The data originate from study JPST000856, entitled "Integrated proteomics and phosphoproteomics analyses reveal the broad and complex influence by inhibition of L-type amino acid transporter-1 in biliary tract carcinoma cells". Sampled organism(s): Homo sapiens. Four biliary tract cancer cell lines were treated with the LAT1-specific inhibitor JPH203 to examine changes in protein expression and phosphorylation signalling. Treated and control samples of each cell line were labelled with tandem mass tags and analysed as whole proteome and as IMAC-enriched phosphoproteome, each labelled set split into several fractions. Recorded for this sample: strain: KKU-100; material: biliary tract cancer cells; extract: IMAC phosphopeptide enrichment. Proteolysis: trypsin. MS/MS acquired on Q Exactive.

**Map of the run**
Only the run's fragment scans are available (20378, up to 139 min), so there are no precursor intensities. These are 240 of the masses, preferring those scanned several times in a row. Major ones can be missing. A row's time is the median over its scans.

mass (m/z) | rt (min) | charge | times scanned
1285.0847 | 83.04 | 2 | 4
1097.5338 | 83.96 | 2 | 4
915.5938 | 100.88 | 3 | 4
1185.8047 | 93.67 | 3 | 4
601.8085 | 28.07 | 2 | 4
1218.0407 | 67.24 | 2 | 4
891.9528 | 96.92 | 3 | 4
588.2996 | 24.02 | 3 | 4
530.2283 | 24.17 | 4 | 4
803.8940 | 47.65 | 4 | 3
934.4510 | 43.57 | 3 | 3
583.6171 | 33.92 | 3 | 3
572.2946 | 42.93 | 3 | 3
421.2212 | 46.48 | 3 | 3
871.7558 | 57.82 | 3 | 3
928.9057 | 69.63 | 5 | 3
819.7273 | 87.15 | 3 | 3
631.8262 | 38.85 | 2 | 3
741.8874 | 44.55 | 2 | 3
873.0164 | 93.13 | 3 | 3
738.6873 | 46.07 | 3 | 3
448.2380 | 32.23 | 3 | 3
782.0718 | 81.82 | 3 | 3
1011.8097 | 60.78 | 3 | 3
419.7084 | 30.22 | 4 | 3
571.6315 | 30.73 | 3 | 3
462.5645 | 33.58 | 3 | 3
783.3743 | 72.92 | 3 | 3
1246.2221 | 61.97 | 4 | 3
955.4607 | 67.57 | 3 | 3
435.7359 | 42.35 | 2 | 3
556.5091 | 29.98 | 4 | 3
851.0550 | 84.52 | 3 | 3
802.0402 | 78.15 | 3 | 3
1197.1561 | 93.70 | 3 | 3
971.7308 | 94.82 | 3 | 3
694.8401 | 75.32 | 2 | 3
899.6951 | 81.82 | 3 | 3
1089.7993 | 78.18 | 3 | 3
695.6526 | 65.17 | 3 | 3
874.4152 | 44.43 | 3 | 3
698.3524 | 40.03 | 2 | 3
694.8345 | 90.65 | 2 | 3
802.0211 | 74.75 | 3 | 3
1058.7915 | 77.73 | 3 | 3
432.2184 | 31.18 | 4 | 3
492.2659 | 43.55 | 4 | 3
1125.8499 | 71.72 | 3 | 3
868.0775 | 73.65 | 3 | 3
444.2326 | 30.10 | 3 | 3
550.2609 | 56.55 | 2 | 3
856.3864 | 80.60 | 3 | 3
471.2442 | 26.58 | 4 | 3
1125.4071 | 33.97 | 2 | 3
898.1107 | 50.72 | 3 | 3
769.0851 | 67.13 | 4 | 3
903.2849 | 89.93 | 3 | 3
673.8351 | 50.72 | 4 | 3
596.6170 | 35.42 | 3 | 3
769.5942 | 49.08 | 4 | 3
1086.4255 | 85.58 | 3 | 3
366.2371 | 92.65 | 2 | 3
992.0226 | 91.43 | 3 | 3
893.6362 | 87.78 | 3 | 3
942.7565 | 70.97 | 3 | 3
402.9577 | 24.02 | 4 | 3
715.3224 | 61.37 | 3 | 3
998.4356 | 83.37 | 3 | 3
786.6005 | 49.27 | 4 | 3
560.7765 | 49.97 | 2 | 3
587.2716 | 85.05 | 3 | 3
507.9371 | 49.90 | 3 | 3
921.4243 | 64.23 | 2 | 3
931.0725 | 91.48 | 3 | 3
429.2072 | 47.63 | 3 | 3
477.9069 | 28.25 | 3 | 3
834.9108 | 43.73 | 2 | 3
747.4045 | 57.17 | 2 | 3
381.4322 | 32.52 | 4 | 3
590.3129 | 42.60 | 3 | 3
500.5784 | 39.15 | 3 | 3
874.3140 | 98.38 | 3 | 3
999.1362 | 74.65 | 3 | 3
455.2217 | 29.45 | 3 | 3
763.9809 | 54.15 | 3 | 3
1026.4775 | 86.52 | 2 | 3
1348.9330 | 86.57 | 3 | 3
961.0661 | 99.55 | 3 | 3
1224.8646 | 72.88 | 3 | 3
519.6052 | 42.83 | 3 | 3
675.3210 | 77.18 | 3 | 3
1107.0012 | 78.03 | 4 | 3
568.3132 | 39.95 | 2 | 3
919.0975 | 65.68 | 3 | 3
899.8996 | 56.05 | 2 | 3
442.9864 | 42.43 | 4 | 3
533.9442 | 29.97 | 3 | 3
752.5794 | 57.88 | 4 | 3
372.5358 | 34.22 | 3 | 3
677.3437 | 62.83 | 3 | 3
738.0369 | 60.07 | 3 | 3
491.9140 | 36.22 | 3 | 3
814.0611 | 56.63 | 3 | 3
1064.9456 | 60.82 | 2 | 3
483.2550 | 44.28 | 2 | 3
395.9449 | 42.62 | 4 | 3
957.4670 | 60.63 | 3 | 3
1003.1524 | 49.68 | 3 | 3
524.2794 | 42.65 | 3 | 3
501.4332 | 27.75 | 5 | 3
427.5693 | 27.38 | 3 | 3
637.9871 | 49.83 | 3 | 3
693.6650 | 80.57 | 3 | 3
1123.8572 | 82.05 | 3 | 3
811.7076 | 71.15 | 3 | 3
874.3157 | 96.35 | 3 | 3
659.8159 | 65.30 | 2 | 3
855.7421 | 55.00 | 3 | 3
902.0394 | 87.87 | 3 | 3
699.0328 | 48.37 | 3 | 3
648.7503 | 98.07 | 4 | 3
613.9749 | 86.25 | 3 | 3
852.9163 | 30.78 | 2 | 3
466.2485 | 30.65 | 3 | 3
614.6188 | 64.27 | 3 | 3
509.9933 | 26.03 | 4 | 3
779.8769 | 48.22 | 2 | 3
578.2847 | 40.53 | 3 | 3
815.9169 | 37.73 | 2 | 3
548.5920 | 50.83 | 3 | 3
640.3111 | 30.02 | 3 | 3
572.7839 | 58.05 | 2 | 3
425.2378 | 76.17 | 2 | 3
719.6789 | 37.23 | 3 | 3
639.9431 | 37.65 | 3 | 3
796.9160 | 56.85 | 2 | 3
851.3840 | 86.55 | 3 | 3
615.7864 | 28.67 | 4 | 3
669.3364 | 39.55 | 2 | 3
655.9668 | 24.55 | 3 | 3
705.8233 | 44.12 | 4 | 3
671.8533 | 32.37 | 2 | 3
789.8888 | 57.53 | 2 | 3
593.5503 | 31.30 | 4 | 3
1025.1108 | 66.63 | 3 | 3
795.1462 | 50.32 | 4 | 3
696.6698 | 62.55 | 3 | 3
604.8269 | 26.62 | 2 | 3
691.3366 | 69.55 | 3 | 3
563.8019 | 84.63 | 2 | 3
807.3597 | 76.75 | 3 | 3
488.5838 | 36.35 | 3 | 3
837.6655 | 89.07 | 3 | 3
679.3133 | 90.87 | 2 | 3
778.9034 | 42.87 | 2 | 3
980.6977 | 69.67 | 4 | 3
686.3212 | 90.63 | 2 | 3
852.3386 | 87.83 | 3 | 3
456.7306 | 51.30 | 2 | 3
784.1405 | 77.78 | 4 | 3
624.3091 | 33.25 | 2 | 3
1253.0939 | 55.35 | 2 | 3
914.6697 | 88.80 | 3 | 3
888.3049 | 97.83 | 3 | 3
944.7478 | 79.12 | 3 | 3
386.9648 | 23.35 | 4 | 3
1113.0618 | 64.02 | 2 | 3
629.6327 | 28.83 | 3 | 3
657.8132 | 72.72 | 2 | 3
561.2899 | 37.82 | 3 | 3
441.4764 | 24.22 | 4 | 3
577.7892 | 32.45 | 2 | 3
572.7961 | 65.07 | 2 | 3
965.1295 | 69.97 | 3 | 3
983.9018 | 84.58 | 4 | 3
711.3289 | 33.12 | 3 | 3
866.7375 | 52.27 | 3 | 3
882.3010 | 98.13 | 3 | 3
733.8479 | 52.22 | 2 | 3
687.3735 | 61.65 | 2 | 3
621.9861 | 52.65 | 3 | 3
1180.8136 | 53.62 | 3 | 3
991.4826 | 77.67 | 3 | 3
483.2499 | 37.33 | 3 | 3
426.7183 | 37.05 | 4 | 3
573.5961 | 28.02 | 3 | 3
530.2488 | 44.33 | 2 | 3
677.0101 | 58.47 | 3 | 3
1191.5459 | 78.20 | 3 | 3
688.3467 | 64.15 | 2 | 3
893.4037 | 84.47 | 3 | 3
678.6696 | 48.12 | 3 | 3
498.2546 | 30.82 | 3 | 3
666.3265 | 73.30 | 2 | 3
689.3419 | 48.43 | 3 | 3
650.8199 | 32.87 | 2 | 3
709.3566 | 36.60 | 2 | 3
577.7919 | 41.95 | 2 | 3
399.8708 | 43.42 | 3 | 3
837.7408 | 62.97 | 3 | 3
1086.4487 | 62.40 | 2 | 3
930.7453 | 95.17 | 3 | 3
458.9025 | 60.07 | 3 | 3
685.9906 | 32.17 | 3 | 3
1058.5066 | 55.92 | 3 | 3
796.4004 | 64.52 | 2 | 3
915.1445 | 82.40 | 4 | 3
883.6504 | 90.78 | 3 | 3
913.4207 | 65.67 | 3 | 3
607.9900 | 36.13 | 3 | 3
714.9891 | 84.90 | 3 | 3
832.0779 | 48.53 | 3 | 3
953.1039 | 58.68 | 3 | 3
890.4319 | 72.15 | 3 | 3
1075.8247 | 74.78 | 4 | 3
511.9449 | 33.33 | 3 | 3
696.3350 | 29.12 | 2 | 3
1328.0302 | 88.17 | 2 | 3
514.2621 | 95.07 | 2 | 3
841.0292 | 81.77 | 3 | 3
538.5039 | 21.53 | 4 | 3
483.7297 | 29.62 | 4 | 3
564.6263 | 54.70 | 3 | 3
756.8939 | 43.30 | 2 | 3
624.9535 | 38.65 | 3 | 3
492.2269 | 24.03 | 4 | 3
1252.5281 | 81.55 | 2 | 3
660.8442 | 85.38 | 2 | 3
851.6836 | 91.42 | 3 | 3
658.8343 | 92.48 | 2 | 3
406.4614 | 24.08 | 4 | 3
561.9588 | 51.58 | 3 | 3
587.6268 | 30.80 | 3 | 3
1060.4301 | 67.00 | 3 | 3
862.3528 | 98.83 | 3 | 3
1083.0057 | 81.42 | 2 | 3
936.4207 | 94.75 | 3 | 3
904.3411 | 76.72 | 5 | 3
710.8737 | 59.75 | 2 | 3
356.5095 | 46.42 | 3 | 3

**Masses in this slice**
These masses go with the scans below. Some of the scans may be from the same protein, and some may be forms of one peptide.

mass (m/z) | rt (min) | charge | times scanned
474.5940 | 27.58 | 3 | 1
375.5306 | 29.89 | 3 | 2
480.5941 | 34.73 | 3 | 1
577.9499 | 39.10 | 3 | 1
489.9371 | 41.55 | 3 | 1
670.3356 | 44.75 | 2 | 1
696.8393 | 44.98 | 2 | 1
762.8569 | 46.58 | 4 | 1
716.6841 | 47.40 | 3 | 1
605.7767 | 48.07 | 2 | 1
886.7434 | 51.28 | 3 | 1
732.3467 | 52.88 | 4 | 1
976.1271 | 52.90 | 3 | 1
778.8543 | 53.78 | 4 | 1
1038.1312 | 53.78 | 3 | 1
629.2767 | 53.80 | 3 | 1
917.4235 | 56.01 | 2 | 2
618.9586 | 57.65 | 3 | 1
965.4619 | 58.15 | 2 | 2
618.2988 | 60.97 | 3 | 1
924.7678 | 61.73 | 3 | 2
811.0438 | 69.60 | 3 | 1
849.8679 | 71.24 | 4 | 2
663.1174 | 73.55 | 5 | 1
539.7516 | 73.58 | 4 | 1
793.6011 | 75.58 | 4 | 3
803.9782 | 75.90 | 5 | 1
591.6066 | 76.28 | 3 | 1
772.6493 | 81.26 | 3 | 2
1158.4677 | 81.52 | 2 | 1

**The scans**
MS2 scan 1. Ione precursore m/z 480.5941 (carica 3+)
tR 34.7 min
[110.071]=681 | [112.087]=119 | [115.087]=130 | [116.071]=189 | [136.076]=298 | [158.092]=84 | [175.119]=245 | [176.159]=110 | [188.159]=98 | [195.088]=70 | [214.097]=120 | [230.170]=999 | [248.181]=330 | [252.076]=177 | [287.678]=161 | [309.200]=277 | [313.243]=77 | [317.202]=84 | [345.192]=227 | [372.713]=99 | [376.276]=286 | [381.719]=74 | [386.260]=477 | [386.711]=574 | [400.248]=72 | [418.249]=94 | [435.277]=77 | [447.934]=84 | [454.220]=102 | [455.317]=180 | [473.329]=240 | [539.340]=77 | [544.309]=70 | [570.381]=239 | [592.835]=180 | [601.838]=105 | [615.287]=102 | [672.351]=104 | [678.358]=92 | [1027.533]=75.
Top candidate: (tmt)-STRDT(ph)PK(tmt)P - confident, 99%
Source protein: Ataxin-10 (ATXN10, Q9UBB4)
Ions assigned:
- 112.087: imm R-NH3
- 116.071: y1
- 230.170: cleaved tag
- 287.678: b3 2+
- 317.202: b1
- 345.192: b4 2+
- 386.711: b5-H3PO4 2+
- 418.249: b2
- 447.934: p-H3PO4 3+
- 455.317: y2-H2O
- 473.329: y2
- 570.381: y3
- 672.351: b4-NH3

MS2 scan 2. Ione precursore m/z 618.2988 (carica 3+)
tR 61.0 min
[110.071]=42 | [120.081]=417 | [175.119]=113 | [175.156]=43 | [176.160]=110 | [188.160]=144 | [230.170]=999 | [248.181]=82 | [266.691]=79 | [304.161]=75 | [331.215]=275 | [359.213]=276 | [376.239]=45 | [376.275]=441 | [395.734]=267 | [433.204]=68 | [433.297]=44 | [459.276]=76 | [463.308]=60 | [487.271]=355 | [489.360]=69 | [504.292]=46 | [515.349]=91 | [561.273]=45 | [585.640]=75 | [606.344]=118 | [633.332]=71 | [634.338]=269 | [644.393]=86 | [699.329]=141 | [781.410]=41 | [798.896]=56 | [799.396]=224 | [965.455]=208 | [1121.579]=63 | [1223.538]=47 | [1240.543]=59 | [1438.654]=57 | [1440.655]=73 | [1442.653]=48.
Top candidate: (tmt)-EQFFS(ph)DEERK(tmt) - confident, 99%
Source protein: Mis18-binding protein 1 (MIS18BP1, Q6P0N0)
Ions assigned:
- 120.081: imm F
- 230.170: cleaved tag
- 266.691: y2 2+
- 331.215: y3 2+
- 359.213: b1
- 376.275: y1
- 395.734: y4 2+
- 459.276: a2
- 487.271: b2
- 515.349: y2-NH3
- 585.640: p-H3PO4 3+
- 606.344: a3
- 634.338: b3
- 644.393: y3-NH3
- 781.410: b4
- 965.455: b6-H3PO4
- 1121.579: y7-H3PO4
- 1223.538: b8-H3PO4

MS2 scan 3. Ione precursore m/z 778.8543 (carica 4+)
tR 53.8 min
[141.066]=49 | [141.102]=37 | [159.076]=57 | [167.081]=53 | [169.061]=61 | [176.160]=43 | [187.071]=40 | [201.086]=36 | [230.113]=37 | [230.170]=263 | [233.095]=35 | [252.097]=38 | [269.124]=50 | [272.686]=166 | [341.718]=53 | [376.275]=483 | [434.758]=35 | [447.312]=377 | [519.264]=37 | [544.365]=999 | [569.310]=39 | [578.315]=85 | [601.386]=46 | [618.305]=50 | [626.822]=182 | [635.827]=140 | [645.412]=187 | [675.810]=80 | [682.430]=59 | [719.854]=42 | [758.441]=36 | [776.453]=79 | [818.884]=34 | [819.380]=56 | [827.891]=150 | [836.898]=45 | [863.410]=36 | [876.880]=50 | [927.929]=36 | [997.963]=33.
Top candidate: (tmt)-RRAS(ph)WASENGET(ph)DAEGTQMTPAK(tmt) picked at isotope +1 - possible, 45% / (tmt)-RRAS(ph)WASENGETDAEGT(ph)QMTPAK(tmt) picked at isotope +1 - unlikely, 30% / (tmt)-RRAS(ph)WAS(ph)ENGETDAEGTQMTPAK(tmt) picked at isotope +1 - unlikely, 15%
Source protein: General transcription factor 3C polypeptide 1 (GTF3C1, Q12789)
Ions assigned (top candidate):
- 141.066: int. AS-H2O
- 159.076: int. AS
- 169.061: int. GE-H2O
- 187.071: int. GE
- 201.086: int. AE
- 230.113: int. TQ
- 230.170: cleaved tag
- 233.095: int. MT
- 272.686: y3 2+
- 341.718: b4-H3PO4 2+
- 376.275: y1
- 434.758: b5-H3PO4 2+
- 447.312: y2
- 519.264: b6 2+
- 544.365: y3
- 578.315: b8-H3PO4 2+
- 645.412: y4
- 675.810: b9-NH3 2+
- 682.430: b4-H3PO4
- 758.441: y5-H2O
- 776.453: y5

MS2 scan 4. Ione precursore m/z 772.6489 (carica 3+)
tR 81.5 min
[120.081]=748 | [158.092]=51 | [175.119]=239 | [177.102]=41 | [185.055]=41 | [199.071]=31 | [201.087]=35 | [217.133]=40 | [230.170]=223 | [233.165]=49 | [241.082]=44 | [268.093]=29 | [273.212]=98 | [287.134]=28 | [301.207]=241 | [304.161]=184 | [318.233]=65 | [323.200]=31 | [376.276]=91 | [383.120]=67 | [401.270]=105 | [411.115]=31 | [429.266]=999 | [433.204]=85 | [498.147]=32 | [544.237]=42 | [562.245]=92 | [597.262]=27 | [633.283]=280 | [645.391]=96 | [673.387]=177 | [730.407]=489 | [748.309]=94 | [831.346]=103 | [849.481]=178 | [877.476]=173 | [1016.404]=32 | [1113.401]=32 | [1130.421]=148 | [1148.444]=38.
Top candidate: (tmt)-AQPFGFIDS(ph)DT(ph)DAEEER - confident, 99%
Source protein: Mediator of DNA damage checkpoint protein 1 (MDC1, Q14676)
Ions assigned:
- 120.081: imm F
- 158.092: y1-NH3
- 175.119: y1
- 201.087: int. AE
- 230.170: cleaved tag
- 273.212: a1
- 287.134: y2-NH3
- 301.207: b1
- 304.161: y2
- 401.270: a2
- 429.266: b2
- 433.204: y3
- 544.237: y4-H2O
- 562.245: y4
- 633.283: y5
- 645.391: a4
- 673.387: b4
- 730.407: b5
- 748.309: y6
- 831.346: y7-H3PO4
- 849.481: a6
- 877.476: b6

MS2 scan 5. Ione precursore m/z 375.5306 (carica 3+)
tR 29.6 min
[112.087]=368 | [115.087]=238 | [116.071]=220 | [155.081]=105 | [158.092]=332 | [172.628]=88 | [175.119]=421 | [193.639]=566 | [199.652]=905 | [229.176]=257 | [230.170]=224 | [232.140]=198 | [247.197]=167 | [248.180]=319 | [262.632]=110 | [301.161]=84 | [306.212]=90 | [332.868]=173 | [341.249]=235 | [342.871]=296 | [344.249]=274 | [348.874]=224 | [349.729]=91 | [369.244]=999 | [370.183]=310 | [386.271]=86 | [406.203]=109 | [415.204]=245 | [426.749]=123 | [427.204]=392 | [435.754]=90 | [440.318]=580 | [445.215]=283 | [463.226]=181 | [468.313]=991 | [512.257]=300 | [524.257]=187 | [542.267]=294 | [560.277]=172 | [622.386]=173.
Top candidate: (tmt)-RVPGSS(ph)GR - likely, 80% / (tmt)-RVPGS(ph)SGR - unlikely, 15%
Source protein: Serine/threonine-protein kinase OSR1 (OXSR1, O95747)
Ions assigned (top candidate):
- 112.087: imm R-NH3
- 158.092: y1-NH3
- 175.119: y1
- 193.639: b1 2+
- 230.170: cleaved tag
- 232.140: y2
- 301.161: y3-H3PO4
- 342.871: p-H3PO4 3+
- 386.271: b1
- 426.749: b7-H3PO4 2+
- 445.215: y5-H3PO4
- 468.313: b2-NH3
- 542.267: y6-H3PO4
- 622.386: b4-NH3

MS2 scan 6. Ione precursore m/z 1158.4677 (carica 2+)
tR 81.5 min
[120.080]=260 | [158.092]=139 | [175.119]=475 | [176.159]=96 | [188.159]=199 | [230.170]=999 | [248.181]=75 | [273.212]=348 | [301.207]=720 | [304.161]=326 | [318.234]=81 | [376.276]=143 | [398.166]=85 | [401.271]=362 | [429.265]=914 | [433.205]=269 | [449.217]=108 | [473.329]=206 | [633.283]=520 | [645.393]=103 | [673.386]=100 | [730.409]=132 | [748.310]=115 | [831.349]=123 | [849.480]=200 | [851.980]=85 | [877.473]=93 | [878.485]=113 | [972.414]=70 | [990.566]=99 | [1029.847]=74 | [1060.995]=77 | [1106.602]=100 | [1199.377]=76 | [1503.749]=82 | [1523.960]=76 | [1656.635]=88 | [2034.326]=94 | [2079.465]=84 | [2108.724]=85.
The same neutral mass as scan 4, in a different charge state and at about the same time. The peaks in common include scan 4's b4, b5, b6, y1, y2, y3, y5 and y6.
Top candidate: (tmt)-AQPFGFIDS(ph)DT(ph)DAEEER - confident, 99%
Source protein: Mediator of DNA damage checkpoint protein 1 (MDC1, Q14676)
Ions assigned:
- 120.080: imm F
- 158.092: y1-NH3
- 175.119: y1
- 230.170: cleaved tag
- 273.212: a1
- 301.207: b1
- 304.161: y2
- 401.271: a2
- 429.265: b2
- 433.205: y3
- 449.217: int. PFGF
- 633.283: y5
- 645.393: a4
- 673.386: b4
- 730.409: b5
- 748.310: y6
- 831.349: y7-H3PO4
- 849.480: a6
- 877.473: b6
- 990.566: b7

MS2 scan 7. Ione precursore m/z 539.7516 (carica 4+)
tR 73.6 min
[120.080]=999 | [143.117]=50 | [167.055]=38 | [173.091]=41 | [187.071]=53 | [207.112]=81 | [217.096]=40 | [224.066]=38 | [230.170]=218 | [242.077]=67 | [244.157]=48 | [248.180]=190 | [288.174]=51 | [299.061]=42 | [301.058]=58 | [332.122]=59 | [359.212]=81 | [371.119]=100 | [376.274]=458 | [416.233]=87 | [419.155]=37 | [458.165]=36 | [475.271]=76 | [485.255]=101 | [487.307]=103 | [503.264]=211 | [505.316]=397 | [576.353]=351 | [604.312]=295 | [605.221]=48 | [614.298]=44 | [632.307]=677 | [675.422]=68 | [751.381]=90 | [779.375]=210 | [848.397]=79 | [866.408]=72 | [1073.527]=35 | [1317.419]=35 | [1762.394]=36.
Top candidate: (tmt)-EGSEFSFS(ph)DGEVAEK(tmt) - probable, 95%
Source protein: Serine/threonine-protein kinase RIO2 (RIOK2, Q9BVS4)
Ions assigned:
- 120.080: imm F
- 187.071: int. GE
- 230.170: cleaved tag
- 244.157: y2-H2O 2+
- 359.212: b1
- 376.274: y1
- 416.233: b2
- 475.271: a3
- 485.255: b3-H2O
- 487.307: y2-H2O
- 503.264: b3
- 505.316: y2
- 576.353: y3
- 604.312: a4
- 614.298: b4-H2O
- 632.307: b4
- 675.422: y4
- 751.381: a5
- 779.375: b5
- 848.397: b6-H2O
- 866.408: b6

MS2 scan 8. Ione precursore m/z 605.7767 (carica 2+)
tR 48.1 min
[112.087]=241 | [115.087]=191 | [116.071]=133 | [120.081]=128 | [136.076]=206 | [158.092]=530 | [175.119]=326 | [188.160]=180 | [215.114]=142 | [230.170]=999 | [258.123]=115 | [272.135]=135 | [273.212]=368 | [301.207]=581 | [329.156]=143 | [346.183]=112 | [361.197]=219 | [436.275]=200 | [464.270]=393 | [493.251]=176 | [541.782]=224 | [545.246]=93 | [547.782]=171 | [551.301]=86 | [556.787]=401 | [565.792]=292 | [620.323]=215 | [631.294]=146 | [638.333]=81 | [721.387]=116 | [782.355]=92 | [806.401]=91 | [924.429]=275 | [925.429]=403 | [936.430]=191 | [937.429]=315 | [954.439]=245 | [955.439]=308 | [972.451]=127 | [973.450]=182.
Top candidate: (tmt)-AYSS(ph)FGGGR - confident, 98%
Source protein: Eukaryotic translation initiation factor 4H (EIF4H, Q15056)
Ions assigned:
- 112.087: imm R-NH3
- 120.081: imm F
- 136.076: imm Y
- 158.092: y1-NH3
- 175.119: y1
- 215.114: y2-NH3
- 230.170: cleaved tag
- 272.135: y3-NH3
- 273.212: a1
- 301.207: b1
- 329.156: y4-NH3
- 346.183: y4
- 436.275: a2
- 464.270: b2
- 493.251: y5
- 551.301: b3
- 556.787: p-H3PO4 2+
- 620.323: b4-H3PO4

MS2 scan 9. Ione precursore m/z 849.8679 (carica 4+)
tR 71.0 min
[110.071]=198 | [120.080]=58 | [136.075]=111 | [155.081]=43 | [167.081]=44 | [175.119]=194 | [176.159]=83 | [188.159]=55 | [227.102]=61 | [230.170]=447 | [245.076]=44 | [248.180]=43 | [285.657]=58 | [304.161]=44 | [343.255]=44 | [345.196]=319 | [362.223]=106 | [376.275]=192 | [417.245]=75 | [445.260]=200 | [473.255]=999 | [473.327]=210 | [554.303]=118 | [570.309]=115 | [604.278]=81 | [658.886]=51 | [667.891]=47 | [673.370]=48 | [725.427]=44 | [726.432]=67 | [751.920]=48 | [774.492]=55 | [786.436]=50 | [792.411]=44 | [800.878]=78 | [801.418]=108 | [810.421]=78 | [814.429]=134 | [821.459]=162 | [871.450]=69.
Top candidate: (tmt)-DQPPFGDS(ph)DDS(ph)VEADK(tmt)SS(ph)PGIHLER - likely, 65% / (tmt)-DQPPFGDS(ph)DDS(ph)VEADK(tmt)S(ph)SPGIHLER - unlikely, 15% / (tmt)-DQPPFGDS(ph)DDSVEADK(tmt)S(ph)S(ph)PGIHLER - unlikely, 5%
Source protein: Mediator of DNA damage checkpoint protein 1 (MDC1, Q14676)
Ions assigned (top candidate):
- 110.071: imm H
- 120.080: imm F
- 155.081: int. PG
- 175.119: y1
- 230.170: cleaved tag
- 304.161: y2
- 345.196: b1
- 417.245: y3
- 445.260: a2
- 473.255: b2
- 554.303: y4
- 570.309: b3
- 667.891: y10-H3PO4 2+
- 673.370: int. EADK(tmt)
- 786.436: a5
- 814.429: b5
- 821.459: y7
- 871.450: b6

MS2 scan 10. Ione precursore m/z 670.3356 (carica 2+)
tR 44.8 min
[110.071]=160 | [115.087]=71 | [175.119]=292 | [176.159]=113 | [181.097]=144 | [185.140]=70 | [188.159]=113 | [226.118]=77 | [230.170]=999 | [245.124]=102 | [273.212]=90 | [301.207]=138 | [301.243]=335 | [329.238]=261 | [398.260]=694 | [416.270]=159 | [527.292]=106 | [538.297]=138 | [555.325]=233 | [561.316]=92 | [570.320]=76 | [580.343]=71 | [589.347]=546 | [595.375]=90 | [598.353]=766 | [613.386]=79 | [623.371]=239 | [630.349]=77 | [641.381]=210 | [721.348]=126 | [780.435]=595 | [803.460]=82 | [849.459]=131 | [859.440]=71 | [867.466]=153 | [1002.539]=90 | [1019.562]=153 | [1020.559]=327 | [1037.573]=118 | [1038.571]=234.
Top candidate: (tmt)-VS(ph)PQPM(ox)ISR - confident, 98%
Source protein: SLAIN motif-containing protein 2 (SLAIN2, Q9P270)
Ions assigned:
- 175.119: y1
- 230.170: cleaved tag
- 245.124: y2-NH3
- 301.243: a1
- 329.238: b1
- 398.260: b2-H3PO4
- 555.325: y5-CH4SO
- 623.371: b4-H3PO4
- 721.348: b4
- 780.435: y7-CH4SO
- 867.466: b6-H3PO4

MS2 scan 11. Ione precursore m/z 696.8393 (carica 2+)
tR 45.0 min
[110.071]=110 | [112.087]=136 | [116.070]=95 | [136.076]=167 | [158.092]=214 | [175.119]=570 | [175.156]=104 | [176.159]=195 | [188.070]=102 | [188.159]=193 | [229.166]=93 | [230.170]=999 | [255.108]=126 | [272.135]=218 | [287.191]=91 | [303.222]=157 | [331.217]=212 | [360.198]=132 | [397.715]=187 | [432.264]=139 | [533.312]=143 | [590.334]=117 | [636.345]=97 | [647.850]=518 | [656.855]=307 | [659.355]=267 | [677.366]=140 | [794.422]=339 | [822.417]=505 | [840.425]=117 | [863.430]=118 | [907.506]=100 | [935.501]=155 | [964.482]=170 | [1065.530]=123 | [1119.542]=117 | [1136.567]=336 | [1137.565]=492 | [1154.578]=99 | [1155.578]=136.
Top candidate: (tmt)-TTTGS(ph)YIANR - confident, 99%
Source protein: Proteasome subunit beta type-6 (PSMB6, P28072)
Ions assigned:
- 112.087: imm R-NH3
- 136.076: imm Y
- 158.092: y1-NH3
- 175.119: y1
- 230.170: cleaved tag
- 272.135: y2-NH3
- 303.222: a1
- 331.217: b1
- 360.198: y3
- 432.264: b2
- 533.312: b3
- 590.334: b4
- 636.345: y5
- 647.850: p-H3PO4 2+
- 659.355: b5-H3PO4
- 822.417: b6-H3PO4
- 863.430: y8-H3PO4
- 935.501: b7-H3PO4
- 964.482: y9-H3PO4

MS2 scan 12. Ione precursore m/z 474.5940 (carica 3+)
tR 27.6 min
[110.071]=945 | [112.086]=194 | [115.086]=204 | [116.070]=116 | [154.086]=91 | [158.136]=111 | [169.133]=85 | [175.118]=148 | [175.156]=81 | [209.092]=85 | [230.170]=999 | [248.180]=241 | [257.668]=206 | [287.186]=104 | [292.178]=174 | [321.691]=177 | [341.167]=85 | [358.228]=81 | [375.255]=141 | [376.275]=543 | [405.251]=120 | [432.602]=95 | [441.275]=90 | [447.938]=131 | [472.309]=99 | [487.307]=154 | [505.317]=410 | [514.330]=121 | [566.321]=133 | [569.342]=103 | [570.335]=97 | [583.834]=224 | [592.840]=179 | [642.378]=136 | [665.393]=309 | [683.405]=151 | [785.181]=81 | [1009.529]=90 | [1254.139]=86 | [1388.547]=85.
Top candidate: (tmt)-QRS(ph)VHEK(tmt) - confident, 99%
Source protein: Death domain-associated protein 6 (DAXX, Q9UER7)
Ions assigned:
- 110.071: imm H
- 112.086: imm R-NH3
- 230.170: cleaved tag
- 257.668: b2 2+
- 292.178: b3-H3PO4 2+
- 321.691: y3 2+
- 341.167: b3 2+
- 358.228: b1
- 376.275: y1
- 487.307: y2-H2O
- 505.317: y2
- 514.330: b2
- 642.378: y3

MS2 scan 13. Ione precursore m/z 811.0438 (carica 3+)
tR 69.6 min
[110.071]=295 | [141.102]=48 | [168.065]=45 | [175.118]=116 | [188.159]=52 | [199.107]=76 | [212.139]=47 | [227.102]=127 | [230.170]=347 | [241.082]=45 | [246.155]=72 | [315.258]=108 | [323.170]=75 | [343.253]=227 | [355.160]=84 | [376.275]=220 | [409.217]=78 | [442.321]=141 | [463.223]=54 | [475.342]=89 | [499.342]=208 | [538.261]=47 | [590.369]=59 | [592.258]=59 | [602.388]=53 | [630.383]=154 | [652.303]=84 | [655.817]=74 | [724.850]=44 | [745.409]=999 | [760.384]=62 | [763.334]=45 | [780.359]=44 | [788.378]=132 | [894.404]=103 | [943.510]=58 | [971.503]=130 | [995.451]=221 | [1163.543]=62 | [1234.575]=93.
Top candidate: (tmt)-LVGMDPEQAS(ph)VTNQNEYAR - confident, 98%
Source protein: Palmitoyltransferase ZDHHC20 (ZDHHC20, Q5W0Z9)
Ions assigned:
- 175.118: y1
- 199.107: int. PE-CO
- 227.102: int. PE
- 230.170: cleaved tag
- 246.155: y2
- 315.258: a1
- 343.253: b1
- 355.160: int. PEQ
- 409.217: y3
- 442.321: b2
- 499.342: b3
- 538.261: y4
- 602.388: a4
- 630.383: b4
- 652.303: y5
- 745.409: b5
- 763.334: y6-NH3
- 780.359: y6
- 894.404: y7
- 943.510: a7
- 971.503: b7
- 995.451: y8
- 1163.543: y10-H3PO4
- 1234.575: y11-H3PO4

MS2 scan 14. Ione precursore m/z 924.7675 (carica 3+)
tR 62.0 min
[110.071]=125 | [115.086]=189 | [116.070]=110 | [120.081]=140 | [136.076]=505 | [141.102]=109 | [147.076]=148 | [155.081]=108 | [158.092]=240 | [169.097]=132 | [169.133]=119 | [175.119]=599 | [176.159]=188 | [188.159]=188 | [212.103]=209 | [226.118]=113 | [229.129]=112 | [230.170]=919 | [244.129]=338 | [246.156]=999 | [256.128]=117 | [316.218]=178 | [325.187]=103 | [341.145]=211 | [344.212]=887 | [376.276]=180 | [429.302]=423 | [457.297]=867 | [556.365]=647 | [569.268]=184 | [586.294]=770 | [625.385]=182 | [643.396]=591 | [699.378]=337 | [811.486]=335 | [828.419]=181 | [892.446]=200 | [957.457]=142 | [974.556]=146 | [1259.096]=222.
Top candidate: (tmt)-NLVSPAYC(cam)TQES(ph)REEIPGGEAR - possible, 60% / (tmt)-NLVSPAYC(cam)T(ph)QESREEIPGGEAR - unlikely, 35%
Source protein: Gamma-taxilin (TXLNG, Q9NUQ3)
Ions assigned (top candidate):
- 136.076: imm Y
- 141.102: int. PA-CO
- 155.081: int. PG
- 158.092: y1-NH3
- 169.097: int. PA
- 175.119: y1
- 212.103: int. PGG
- 229.129: y2-NH3
- 230.170: cleaved tag
- 246.156: y2
- 256.128: int. SPA
- 316.218: a1
- 325.187: int. IPGG
- 341.145: int. PGGE
- 344.212: b1
- 429.302: a2
- 457.297: b2
- 556.365: b3
- 569.268: y6-NH3
- 586.294: y6
- 625.385: b4-H2O
- 643.396: b4
- 699.378: y7
- 811.486: b6
- 828.419: y8
- 957.457: y9
- 974.556: b7

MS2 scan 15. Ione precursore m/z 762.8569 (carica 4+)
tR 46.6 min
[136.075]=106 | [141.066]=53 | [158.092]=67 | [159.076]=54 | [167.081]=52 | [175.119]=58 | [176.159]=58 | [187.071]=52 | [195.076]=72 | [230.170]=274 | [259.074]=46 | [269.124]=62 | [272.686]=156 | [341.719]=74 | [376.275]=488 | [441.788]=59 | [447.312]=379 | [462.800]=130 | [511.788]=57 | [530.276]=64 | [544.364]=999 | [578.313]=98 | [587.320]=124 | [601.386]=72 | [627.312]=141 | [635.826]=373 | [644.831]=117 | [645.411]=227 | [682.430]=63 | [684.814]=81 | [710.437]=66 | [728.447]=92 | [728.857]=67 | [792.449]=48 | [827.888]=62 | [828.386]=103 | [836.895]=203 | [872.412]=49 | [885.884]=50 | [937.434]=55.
Top candidate: (tmt)-RRAS(ph)WASEN(deam)GETDAEGTQM(ox)TPAK(tmt) - probable, 90%
Source protein: General transcription factor 3C polypeptide 1 (GTF3C1, Q12789)
Ions assigned:
- 141.066: int. AS-H2O
- 159.076: int. AS
- 187.071: int. GE
- 230.170: cleaved tag
- 272.686: y3 2+
- 341.719: b4-H3PO4 2+
- 376.275: y1
- 447.312: y2
- 544.364: y3
- 578.313: b8-H3PO4 2+
- 635.826: b9-H3PO4 2+
- 645.411: y4
- 682.430: b4-H3PO4
- 684.814: b9 2+
- 728.447: y5-CH4SO
- 728.857: b11-H3PO4 2+
- 792.449: y5
- 836.895: b13-H3PO4 2+
- 872.412: b14-H3PO4 2+
- 885.884: b13 2+

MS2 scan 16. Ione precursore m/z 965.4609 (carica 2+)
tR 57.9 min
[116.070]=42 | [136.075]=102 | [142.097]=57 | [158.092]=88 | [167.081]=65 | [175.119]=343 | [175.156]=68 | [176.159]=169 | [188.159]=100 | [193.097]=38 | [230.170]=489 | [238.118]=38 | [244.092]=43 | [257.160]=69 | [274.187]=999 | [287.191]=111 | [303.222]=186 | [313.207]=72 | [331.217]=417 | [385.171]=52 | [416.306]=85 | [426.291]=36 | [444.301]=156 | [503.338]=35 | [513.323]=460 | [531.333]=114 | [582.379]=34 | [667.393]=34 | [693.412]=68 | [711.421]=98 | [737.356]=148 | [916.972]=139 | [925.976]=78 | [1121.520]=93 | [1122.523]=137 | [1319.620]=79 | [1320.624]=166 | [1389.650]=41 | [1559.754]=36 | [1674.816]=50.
Top candidate: (tmt)-TLSPT(ph)PSAEGYQDVR - likely, 65% / (tmt)-TLS(ph)PTPSAEGYQDVR - unlikely, 30%
Source protein: Actin-binding LIM protein 1 (ABLIM1, O14639)
Ions assigned (top candidate):
- 136.075: imm Y
- 158.092: y1-NH3
- 175.119: y1
- 230.170: cleaved tag
- 244.092: int. QD
- 257.160: y2-NH3
- 274.187: y2
- 303.222: a1
- 331.217: b1
- 385.171: int. PSAE
- 416.306: a2
- 426.291: b2-H2O
- 444.301: b2
- 503.338: a3
- 513.323: b3-H2O
- 531.333: b3
- 711.421: b5-H3PO4
- 737.356: y6
- 1121.520: y10

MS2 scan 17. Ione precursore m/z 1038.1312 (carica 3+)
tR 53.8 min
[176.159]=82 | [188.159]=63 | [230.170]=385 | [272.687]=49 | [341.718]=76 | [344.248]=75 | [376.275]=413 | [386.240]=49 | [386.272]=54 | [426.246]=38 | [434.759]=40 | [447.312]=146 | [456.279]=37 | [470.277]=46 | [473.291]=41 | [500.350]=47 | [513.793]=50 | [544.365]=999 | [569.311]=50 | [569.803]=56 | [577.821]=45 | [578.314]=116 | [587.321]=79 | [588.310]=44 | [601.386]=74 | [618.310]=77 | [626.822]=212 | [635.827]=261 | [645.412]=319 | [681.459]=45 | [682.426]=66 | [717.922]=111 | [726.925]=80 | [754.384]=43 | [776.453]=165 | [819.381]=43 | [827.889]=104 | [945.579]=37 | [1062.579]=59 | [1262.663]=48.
Top candidate: (tmt)-RRAS(ph)WASENGET(ph)DAEGTQMTPAK(tmt) picked at isotope +1 - probable, 95%
Source protein: General transcription factor 3C polypeptide 1 (GTF3C1, Q12789)
Ions assigned:
- 230.170: cleaved tag
- 272.687: y3 2+
- 341.718: b4-H3PO4 2+
- 376.275: y1
- 386.272: b1
- 434.759: b5-H3PO4 2+
- 447.312: y2
- 470.277: b6-H3PO4 2+
- 513.793: b7-H3PO4 2+
- 544.365: y3
- 578.314: b8-H3PO4 2+
- 645.412: y4
- 682.426: b4-H3PO4
- 776.453: y5
- 1062.579: y8
- 1262.663: y10

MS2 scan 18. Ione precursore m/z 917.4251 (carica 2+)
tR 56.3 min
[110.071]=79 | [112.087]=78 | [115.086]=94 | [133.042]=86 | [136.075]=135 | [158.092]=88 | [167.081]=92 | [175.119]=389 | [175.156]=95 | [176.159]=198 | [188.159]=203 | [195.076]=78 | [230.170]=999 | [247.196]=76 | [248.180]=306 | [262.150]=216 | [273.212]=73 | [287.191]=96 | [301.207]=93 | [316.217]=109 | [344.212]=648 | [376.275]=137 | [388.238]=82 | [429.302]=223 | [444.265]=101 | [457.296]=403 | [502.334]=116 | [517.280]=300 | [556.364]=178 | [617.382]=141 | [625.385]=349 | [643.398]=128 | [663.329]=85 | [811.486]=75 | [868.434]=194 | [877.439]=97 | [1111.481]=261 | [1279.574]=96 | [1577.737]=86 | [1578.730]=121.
Top candidate: (tmt)-NLVSPAYC(cam)T(ph)QESR - possible, 55% / (tmt)-NLVS(ph)PAYC(cam)TQESR - unlikely, 35%
Source protein: Gamma-taxilin (TXLNG, Q9NUQ3)
Ions assigned (top candidate):
- 112.087: imm R-NH3
- 133.042: imm C(cam)
- 136.075: imm Y
- 158.092: y1-NH3
- 175.119: y1
- 230.170: cleaved tag
- 262.150: y2
- 316.217: a1
- 344.212: b1
- 429.302: a2
- 457.296: b2
- 556.364: b3
- 625.385: b4-H2O
- 643.398: b4
- 811.486: b6
- 868.434: p-H3PO4 2+
- 1279.574: y11-H3PO4

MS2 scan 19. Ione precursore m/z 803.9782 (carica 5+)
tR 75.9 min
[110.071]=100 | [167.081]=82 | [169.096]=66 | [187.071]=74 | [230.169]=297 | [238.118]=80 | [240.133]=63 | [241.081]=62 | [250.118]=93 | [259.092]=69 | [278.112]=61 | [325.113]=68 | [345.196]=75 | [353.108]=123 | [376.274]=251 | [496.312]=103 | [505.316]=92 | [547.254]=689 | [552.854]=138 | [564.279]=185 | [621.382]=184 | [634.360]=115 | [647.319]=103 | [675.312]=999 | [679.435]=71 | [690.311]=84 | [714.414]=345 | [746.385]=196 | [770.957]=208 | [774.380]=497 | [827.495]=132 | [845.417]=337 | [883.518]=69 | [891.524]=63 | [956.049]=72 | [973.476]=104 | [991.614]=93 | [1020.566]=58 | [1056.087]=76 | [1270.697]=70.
Top candidate: (tmt)-DSDQVAQS(ph)DGEES(ph)PAAEEQLLGEHIK(tmt)EEK(tmt) - confident, 99%
Source protein: Protein transport protein Sec31A (SEC31A, O94979)
Ions assigned:
- 110.071: imm H
- 169.096: int. PA
- 187.071: int. GE
- 230.169: cleaved tag
- 240.133: int. PAA
- 241.081: int. EE-H2O
- 259.092: int. EE
- 345.196: b1
- 376.274: y1
- 496.312: y4 2+
- 505.316: y2
- 547.254: b3
- 552.854: y5 2+
- 621.382: y6 2+
- 634.360: y3
- 647.319: a4
- 675.312: b4
- 714.414: y8 2+
- 746.385: a5
- 770.957: y9 2+
- 774.380: b5
- 827.495: y10 2+
- 845.417: b6
- 891.524: y11 2+
- 956.049: y12 2+
- 973.476: b7
- 991.614: y4
- 1020.566: y13 2+
- 1056.087: y14 2+

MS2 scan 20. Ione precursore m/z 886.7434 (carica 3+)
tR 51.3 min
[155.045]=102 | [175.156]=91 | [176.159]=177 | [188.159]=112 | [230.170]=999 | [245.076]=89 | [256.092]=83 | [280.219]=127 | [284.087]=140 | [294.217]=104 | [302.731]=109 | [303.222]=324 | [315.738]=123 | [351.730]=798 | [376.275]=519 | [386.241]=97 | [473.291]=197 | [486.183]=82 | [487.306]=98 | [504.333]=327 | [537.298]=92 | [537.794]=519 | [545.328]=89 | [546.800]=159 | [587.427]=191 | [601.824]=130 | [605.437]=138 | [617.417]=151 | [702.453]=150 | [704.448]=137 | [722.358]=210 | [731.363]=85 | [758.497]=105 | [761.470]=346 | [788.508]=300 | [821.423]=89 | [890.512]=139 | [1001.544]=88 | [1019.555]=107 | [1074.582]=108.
Top candidate: (tmt)-K(tmt)N(deam)SS(ph)T(ph)DQGSDEEGSLQK(tmt) - possible, 50% / (tmt)-K(tmt)NSST(ph)DQGS(ph)DEEGSLQK(tmt) picked at isotope +1 - unlikely, 15% / (tmt)-K(tmt)NSS(ph)TDQGS(ph)DEEGSLQK(tmt) picked at isotope +1 - unlikely, 15%
Source protein: General transcription factor 3C polypeptide 1 (GTF3C1, Q12789), if the peptide is right
Ions assigned (top candidate):
- 230.170: cleaved tag
- 245.076: int. DE
- 294.217: b1 2+
- 351.730: b2 2+
- 376.275: y1
- 386.241: b3-H2O 2+
- 487.306: y2-NH3
- 504.333: y2
- 587.427: b1
- 617.417: y3
- 702.453: b2
- 704.448: y4
- 761.470: y5
- 890.512: y6
- 1001.544: y7-H2O
- 1019.555: y7

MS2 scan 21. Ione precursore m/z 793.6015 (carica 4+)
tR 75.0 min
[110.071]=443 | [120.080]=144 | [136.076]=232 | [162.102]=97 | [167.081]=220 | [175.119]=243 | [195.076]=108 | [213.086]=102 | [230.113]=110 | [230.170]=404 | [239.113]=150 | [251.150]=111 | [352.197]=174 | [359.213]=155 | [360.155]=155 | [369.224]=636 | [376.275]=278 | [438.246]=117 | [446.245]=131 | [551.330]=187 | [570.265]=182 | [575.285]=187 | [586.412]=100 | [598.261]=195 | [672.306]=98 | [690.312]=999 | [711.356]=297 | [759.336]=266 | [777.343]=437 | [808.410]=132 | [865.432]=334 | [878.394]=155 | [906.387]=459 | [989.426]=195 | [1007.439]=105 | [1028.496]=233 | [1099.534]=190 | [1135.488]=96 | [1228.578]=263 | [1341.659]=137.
Top candidate: (tmt)-ESEDSETQPFDTHLEAYGPC(cam)LS(ph)PPR - confident, 99%
Source protein: Mediator of DNA damage checkpoint protein 1 (MDC1, Q14676)
Ions assigned:
- 110.071: imm H
- 120.080: imm F
- 136.076: imm Y
- 175.119: y1
- 230.113: int. TQ
- 230.170: cleaved tag
- 239.113: int. TH
- 251.150: int. HL
- 352.197: y3-NH3
- 359.213: b1
- 360.155: int. PFD
- 369.224: y3
- 438.246: y4-H3PO4
- 446.245: b2
- 551.330: y5-H3PO4
- 575.285: b3
- 598.261: y15 3+
- 672.306: b4-H2O
- 690.312: b4
- 711.356: y6-H3PO4
- 759.336: b5-H2O
- 777.343: b5
- 808.410: y7-H3PO4
- 865.432: y8-H3PO4
- 878.394: a6
- 906.387: b6
- 989.426: b7-H2O
- 1007.439: b7
- 1028.496: y9-H3PO4
- 1099.534: y10-H3PO4
- 1135.488: b8
- 1228.578: y11-H3PO4
- 1341.659: y12-H3PO4

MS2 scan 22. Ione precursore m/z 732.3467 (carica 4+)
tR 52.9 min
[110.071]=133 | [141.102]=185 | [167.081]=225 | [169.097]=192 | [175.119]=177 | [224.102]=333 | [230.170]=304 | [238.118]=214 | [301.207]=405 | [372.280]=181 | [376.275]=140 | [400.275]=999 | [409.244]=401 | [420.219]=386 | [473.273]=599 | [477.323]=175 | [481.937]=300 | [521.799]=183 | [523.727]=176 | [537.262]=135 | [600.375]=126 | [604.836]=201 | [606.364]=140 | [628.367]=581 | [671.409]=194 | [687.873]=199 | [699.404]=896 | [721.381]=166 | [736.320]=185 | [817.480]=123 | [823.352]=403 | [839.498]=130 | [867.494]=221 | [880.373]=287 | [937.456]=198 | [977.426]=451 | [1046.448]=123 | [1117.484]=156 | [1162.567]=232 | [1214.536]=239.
Top candidate: (tmt)-DK(tmt)DQPPS(ph)PS(ph)PPPQSEALSSTSR - probable, 90%
Source protein: Vacuolar fusion protein MON1 homolog B (MON1B, Q7L1V2)
Ions assigned:
- 175.119: y1
- 230.170: cleaved tag
- 409.244: b3 2+
- 473.273: b4 2+
- 521.799: b5 2+
- 537.262: y5
- 604.836: b7-H3PO4 2+
- 721.381: y7
- 817.480: b3
- 937.456: y9
- 1046.448: y19-H2O 2+
- 1162.567: y11

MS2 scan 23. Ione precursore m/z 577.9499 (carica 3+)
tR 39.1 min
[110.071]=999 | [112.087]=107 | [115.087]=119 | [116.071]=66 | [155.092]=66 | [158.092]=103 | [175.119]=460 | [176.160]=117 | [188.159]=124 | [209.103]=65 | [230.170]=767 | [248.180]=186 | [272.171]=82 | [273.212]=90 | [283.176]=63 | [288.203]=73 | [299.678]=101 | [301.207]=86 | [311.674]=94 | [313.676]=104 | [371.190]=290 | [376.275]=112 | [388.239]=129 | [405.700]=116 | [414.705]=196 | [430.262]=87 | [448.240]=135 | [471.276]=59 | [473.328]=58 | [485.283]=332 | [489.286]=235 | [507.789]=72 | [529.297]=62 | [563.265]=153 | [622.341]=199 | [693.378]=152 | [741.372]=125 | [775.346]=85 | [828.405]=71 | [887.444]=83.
Top candidate: (tmt)-ASTHDSLAHGAS(ph)LR - confident, 99%
Source protein: Spermatogenesis-associated protein 2 (SPATA2, Q9UM82)
Ions assigned:
- 110.071: imm H
- 112.087: imm R-NH3
- 158.092: y1-NH3
- 175.119: y1
- 209.103: int. AH
- 230.170: cleaved tag
- 273.212: a1
- 288.203: y2
- 301.207: b1
- 311.674: y6-H3PO4 2+
- 313.676: b4 2+
- 371.190: b5 2+
- 388.239: b2
- 405.700: b6-H2O 2+
- 414.705: b6 2+
- 471.276: b3-H2O
- 485.283: y5-H3PO4
- 489.286: b3
- 622.341: y6-H3PO4
- 693.378: y7-H3PO4
- 741.372: b5
- 828.405: b6

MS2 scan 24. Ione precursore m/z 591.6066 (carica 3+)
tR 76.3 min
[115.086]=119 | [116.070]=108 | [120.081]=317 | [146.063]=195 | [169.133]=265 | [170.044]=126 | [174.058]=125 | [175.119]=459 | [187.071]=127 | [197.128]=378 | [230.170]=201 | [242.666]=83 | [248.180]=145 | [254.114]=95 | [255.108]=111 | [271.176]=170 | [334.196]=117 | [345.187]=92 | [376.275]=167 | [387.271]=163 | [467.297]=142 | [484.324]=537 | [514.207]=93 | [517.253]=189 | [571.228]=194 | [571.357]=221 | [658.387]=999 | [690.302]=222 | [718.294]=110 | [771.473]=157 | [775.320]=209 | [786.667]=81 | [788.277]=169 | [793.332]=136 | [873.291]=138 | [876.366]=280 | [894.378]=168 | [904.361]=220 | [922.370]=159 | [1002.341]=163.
Top candidate: (ac)-MDRS(ph)GFGEISSPVIR - confident, 99%
Source protein: Nuclear pore complex protein Nup107 (NUP107, P57740)
Ions assigned:
- 120.081: imm F
- 146.063: a1
- 169.133: int. PV-CO
- 174.058: b1
- 175.119: y1
- 187.071: int. GE
- 197.128: int. PV
- 242.666: y4 2+
- 271.176: y2-NH3
- 387.271: y3
- 467.297: y4-NH3
- 484.324: y4
- 514.207: b4-H3PO4
- 571.228: b5-H3PO4
- 571.357: y5
- 658.387: y6
- 718.294: b6-H3PO4
- 771.473: y7
- 775.320: b7-H3PO4
- 873.291: b7
- 904.361: b8-H3PO4
- 1002.341: b8

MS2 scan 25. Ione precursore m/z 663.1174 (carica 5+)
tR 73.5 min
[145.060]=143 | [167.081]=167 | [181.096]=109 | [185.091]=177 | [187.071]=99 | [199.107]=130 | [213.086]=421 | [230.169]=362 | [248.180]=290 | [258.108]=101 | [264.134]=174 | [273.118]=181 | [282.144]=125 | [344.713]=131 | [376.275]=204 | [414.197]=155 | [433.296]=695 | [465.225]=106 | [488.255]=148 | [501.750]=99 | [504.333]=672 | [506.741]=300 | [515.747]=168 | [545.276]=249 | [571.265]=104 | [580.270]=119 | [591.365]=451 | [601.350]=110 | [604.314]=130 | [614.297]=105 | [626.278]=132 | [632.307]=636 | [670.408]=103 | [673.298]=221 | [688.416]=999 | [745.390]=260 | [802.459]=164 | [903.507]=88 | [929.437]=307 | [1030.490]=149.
Top candidate: (tmt)-EEGSLS(ph)DTEADAVSGQLPDPTTNPSAGK(tmt) - probable, 90%
Source protein: Leucine-rich repeat-containing protein 47 (LRRC47, Q8N1G4)
Ions assigned:
- 145.060: int. GS
- 167.081: int. PS-H2O
- 181.096: int. PT-H2O
- 185.091: int. PS
- 187.071: int. EG
- 199.107: int. PT
- 213.086: int. PD
- 230.169: cleaved tag
- 258.108: int. ADA
- 273.118: int. SGQ
- 344.713: y5 2+
- 376.275: y1
- 414.197: int. PTTN
- 433.296: y2
- 488.255: b2
- 504.333: y3
- 545.276: b3
- 591.365: y4
- 604.314: a4
- 614.297: b4-H2O
- 626.278: int. PDPTTN
- 632.307: b4
- 670.408: y5-H2O
- 688.416: y5
- 745.390: b5
- 802.459: y6
- 903.507: y7
- 929.437: b7-H3PO4
- 1030.490: b8-H3PO4

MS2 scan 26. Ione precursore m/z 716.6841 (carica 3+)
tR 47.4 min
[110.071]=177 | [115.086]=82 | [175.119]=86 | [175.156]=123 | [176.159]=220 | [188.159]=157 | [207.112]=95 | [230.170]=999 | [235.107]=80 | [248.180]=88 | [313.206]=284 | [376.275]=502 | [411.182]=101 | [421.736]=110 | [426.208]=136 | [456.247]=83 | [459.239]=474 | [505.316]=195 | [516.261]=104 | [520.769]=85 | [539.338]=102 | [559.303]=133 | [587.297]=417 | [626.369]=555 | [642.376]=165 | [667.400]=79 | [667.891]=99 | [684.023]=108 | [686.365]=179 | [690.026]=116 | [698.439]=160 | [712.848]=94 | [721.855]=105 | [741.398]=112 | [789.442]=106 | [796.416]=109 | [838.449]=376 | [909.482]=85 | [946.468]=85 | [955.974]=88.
Top candidate: (tmt)-GGDGAVRS(ph)ETAPDSYK(tmt) - confident, 98%
Source protein: Ensconsin (MAP7, Q14244)
Ions assigned:
- 230.170: cleaved tag
- 376.275: y1
- 421.736: b7 2+
- 456.247: b8-H3PO4 2+
- 459.239: b3
- 516.261: b4
- 520.769: b9-H3PO4 2+
- 539.338: y2
- 559.303: a5
- 587.297: b5
- 626.369: y3
- 684.023: p-H3PO4 3+
- 686.365: b6
- 712.848: b13-H3PO4 2+
- 741.398: y4
- 796.416: y13-H3PO4 2+
- 838.449: y5
- 909.482: y6

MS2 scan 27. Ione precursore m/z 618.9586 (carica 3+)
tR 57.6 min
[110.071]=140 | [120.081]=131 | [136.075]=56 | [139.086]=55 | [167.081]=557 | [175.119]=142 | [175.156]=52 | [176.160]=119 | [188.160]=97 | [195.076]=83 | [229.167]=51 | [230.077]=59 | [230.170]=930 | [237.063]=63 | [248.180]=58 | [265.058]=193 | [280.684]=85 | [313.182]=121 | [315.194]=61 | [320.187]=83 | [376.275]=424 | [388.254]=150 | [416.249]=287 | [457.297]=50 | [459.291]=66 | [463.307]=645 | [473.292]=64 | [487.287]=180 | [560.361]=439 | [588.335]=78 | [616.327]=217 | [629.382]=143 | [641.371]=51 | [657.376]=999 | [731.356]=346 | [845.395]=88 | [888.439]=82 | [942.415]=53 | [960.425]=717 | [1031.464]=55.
Top candidate: (tmt)-WAEDGGDAPS(ph)PSK(tmt) - confident, 99%
Source protein: Prolyl hydroxylase EGLN2 (EGLN2, Q96KS0)
Ions assigned:
- 230.077: int. DGG
- 230.170: cleaved tag
- 237.063: int. PS(ph)-CO
- 265.058: int. PS(ph)
- 280.684: y3 2+
- 315.194: y4-H3PO4 2+
- 376.275: y1
- 388.254: a1
- 416.249: b1
- 459.291: a2
- 463.307: y2
- 487.287: b2
- 560.361: y3
- 588.335: a3
- 616.327: b3
- 629.382: y4-H3PO4
- 731.356: b4
- 845.395: b6
- 942.415: b7-H2O
- 960.425: b7
- 1031.464: b8

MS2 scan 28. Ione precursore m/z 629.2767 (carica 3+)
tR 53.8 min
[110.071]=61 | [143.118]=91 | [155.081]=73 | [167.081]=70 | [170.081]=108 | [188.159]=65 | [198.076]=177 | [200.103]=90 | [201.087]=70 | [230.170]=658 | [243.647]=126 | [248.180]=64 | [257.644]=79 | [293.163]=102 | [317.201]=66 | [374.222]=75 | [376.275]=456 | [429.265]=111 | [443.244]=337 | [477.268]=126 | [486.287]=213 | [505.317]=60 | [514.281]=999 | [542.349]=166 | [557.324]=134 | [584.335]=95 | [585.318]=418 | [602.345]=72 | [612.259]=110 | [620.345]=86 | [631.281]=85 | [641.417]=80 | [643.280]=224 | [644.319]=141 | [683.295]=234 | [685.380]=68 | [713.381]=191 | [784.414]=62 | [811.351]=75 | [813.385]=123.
Top candidate: (tmt)-AGAGAAGAGERT(ph)GAHS(ph)R - unlikely, 35%
Source protein: Protein FAM246A (FAM246A, A0A494C0Y3) (or a close relative), if the peptide is right
Ions assigned:
- 110.071: imm H
- 230.170: cleaved tag
- 429.265: b3
- 486.287: b4
- 557.324: b5
- 685.380: b7

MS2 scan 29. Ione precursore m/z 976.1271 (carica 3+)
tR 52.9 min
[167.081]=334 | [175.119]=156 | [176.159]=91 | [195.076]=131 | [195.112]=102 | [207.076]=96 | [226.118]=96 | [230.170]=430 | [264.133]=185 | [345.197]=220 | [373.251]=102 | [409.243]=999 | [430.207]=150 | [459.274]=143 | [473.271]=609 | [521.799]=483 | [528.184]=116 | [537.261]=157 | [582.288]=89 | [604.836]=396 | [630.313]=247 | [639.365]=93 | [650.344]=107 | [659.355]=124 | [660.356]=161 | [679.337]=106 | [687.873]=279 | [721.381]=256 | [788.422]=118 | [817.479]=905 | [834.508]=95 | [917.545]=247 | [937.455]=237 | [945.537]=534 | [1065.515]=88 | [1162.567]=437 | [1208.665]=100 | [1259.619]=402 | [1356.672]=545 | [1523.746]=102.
The same neutral mass as scan 22, at another charge and at about the same time. Recurring here: that scan's b3 2+, b4 2+, b5 2+, y1, y5, y7, y9 and y11.
Top candidate: (tmt)-DK(tmt)DQPPS(ph)PS(ph)PPPQSEALSSTSR - confident, 99%
Source protein: Vacuolar fusion protein MON1 homolog B (MON1B, Q7L1V2)
Ions assigned:
- 175.119: y1
- 195.112: int. PP
- 226.118: int. QP
- 230.170: cleaved tag
- 345.197: b1
- 409.243: b3 2+
- 473.271: b4 2+
- 521.799: b5 2+
- 537.261: y5
- 604.836: b7-H3PO4 2+
- 630.313: y12 2+
- 650.344: y6
- 721.381: y7
- 817.479: b3
- 917.545: a4
- 937.455: y9
- 945.537: b4
- 1065.515: y10
- 1162.567: y11
- 1208.665: b7-H3PO4
- 1259.619: y12
- 1356.672: y13

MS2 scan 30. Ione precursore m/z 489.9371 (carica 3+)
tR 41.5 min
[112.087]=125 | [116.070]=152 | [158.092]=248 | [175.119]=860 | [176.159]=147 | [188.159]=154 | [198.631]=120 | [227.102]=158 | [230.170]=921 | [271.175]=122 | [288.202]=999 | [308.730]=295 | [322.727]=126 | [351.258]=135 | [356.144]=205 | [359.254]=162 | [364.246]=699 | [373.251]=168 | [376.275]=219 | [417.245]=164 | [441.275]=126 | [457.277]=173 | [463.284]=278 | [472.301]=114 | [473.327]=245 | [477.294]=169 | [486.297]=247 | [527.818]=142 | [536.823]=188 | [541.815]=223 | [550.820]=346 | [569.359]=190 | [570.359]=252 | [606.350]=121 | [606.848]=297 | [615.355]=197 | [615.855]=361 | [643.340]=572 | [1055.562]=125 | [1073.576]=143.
Top candidate: (tmt)-GK(tmt)T(ph)PEEIR - confident, 99%
Source protein: S-phase kinase-associated protein 1 (SKP1, P63208)
Ions assigned:
- 112.087: imm R-NH3
- 158.092: y1-NH3
- 175.119: y1
- 227.102: int. PE
- 230.170: cleaved tag
- 271.175: y2-NH3
- 288.202: y2
- 322.727: b2 2+
- 356.144: int. PEE
- 364.246: b3-H3PO4 2+
- 417.245: y3
- 457.277: p-H3PO4 3+
- 477.294: b5-H3PO4 2+
- 541.815: b6-H3PO4 2+
- 643.340: y5

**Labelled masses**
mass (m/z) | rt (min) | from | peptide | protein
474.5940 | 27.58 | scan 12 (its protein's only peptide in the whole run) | (tmt)-QRS(ph)VHEK(tmt) | DAXX (rests on one peptide)
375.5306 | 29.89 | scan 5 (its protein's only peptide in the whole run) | (tmt)-RVPGSS(ph)GR (site uncertain) | OXSR1 (rests on one peptide)
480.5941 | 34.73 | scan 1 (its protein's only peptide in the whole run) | (tmt)-STRDT(ph)PK(tmt)P | ATXN10 (rests on one peptide)
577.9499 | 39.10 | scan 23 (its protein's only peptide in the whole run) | (tmt)-ASTHDSLAHGAS(ph)LR | SPATA2 (rests on one peptide)
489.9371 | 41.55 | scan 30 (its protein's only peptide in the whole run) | (tmt)-GK(tmt)T(ph)PEEIR | SKP1 (rests on one peptide)
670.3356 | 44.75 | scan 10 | (tmt)-VS(ph)PQPM(ox)ISR | SLAIN2
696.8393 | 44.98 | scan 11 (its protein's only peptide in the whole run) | (tmt)-TTTGS(ph)YIANR | PSMB6 (rests on one peptide)
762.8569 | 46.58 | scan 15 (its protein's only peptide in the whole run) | (tmt)-RRAS(ph)WASEN(deam)GETDAEGTQM(ox)TPAK(tmt) | GTF3C1 (rests on one peptide)
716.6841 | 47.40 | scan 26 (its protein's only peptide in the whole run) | (tmt)-GGDGAVRS(ph)ETAPDSYK(tmt) | MAP7 (rests on one peptide)
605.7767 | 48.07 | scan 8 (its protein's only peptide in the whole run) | (tmt)-AYSS(ph)FGGGR | EIF4H (rests on one peptide)
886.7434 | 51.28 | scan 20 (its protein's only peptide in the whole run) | (tmt)-K(tmt)N(deam)SS(ph)T(ph)DQGSDEEGSLQK(tmt) (uncertain) | GTF3C1, if the peptide is right (rests on one peptide)
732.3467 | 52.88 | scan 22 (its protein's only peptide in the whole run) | (tmt)-DK(tmt)DQPPS(ph)PS(ph)PPPQSEALSSTSR | MON1B (rests on one peptide)
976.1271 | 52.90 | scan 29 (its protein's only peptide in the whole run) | (tmt)-DK(tmt)DQPPS(ph)PS(ph)PPPQSEALSSTSR | MON1B (rests on one peptide)
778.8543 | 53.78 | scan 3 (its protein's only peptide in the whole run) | (tmt)-RRAS(ph)WASENGET(ph)DAEGTQMTPAK(tmt) picked at isotope +1 (site uncertain) | GTF3C1 (rests on one peptide)
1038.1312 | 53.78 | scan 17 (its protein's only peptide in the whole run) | (tmt)-RRAS(ph)WASENGET(ph)DAEGTQMTPAK(tmt) picked at isotope +1 | GTF3C1 (rests on one peptide)
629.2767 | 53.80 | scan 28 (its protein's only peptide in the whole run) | (tmt)-AGAGAAGAGERT(ph)GAHS(ph)R (only a guess) | FAM246A (or a close relative), if the peptide is right (rests on one peptide)
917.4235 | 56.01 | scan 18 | (tmt)-NLVSPAYC(cam)T(ph)QESR (site uncertain) | TXLNG
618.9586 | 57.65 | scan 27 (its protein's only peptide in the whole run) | (tmt)-WAEDGGDAPS(ph)PSK(tmt) | EGLN2 (rests on one peptide)
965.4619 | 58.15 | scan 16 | (tmt)-TLSPT(ph)PSAEGYQDVR (site uncertain) | ABLIM1
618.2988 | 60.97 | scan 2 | (tmt)-EQFFS(ph)DEERK(tmt) | MIS18BP1
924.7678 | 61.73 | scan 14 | (tmt)-NLVSPAYC(cam)TQES(ph)REEIPGGEAR (site uncertain) | TXLNG
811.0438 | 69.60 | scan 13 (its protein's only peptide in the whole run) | (tmt)-LVGMDPEQAS(ph)VTNQNEYAR | ZDHHC20 (rests on one peptide)
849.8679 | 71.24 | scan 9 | (tmt)-DQPPFGDS(ph)DDS(ph)VEADK(tmt)SS(ph)PGIHLER (site uncertain) | MDC1
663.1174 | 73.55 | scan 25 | (tmt)-EEGSLS(ph)DTEADAVSGQLPDPTTNPSAGK(tmt) | LRRC47
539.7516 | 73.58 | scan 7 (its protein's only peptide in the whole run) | (tmt)-EGSEFSFS(ph)DGEVAEK(tmt) | RIOK2 (rests on one peptide)
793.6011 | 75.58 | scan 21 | (tmt)-ESEDSETQPFDTHLEAYGPC(cam)LS(ph)PPR | MDC1
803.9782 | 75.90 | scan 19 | (tmt)-DSDQVAQS(ph)DGEES(ph)PAAEEQLLGEHIK(tmt)EEK(tmt) | SEC31A
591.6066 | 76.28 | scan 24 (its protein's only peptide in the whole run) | (ac)-MDRS(ph)GFGEISSPVIR | NUP107 (rests on one peptide)
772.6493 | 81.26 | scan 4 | (tmt)-AQPFGFIDS(ph)DT(ph)DAEEER | MDC1
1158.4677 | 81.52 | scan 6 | (tmt)-AQPFGFIDS(ph)DT(ph)DAEEER | MDC1

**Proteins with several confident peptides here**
- Scans 4, 6, 9 and 21: 3 peptides of Mediator of DNA damage checkpoint protein 1 (MDC1, Q14676). These scans cover residues 321-337, 488-512 and 759-783 of its 2089 residues.
- Scans 14 and 18: 2 peptides of Gamma-taxilin (TXLNG, Q9NUQ3). These scans cover residues 94-115 of its 528 residues.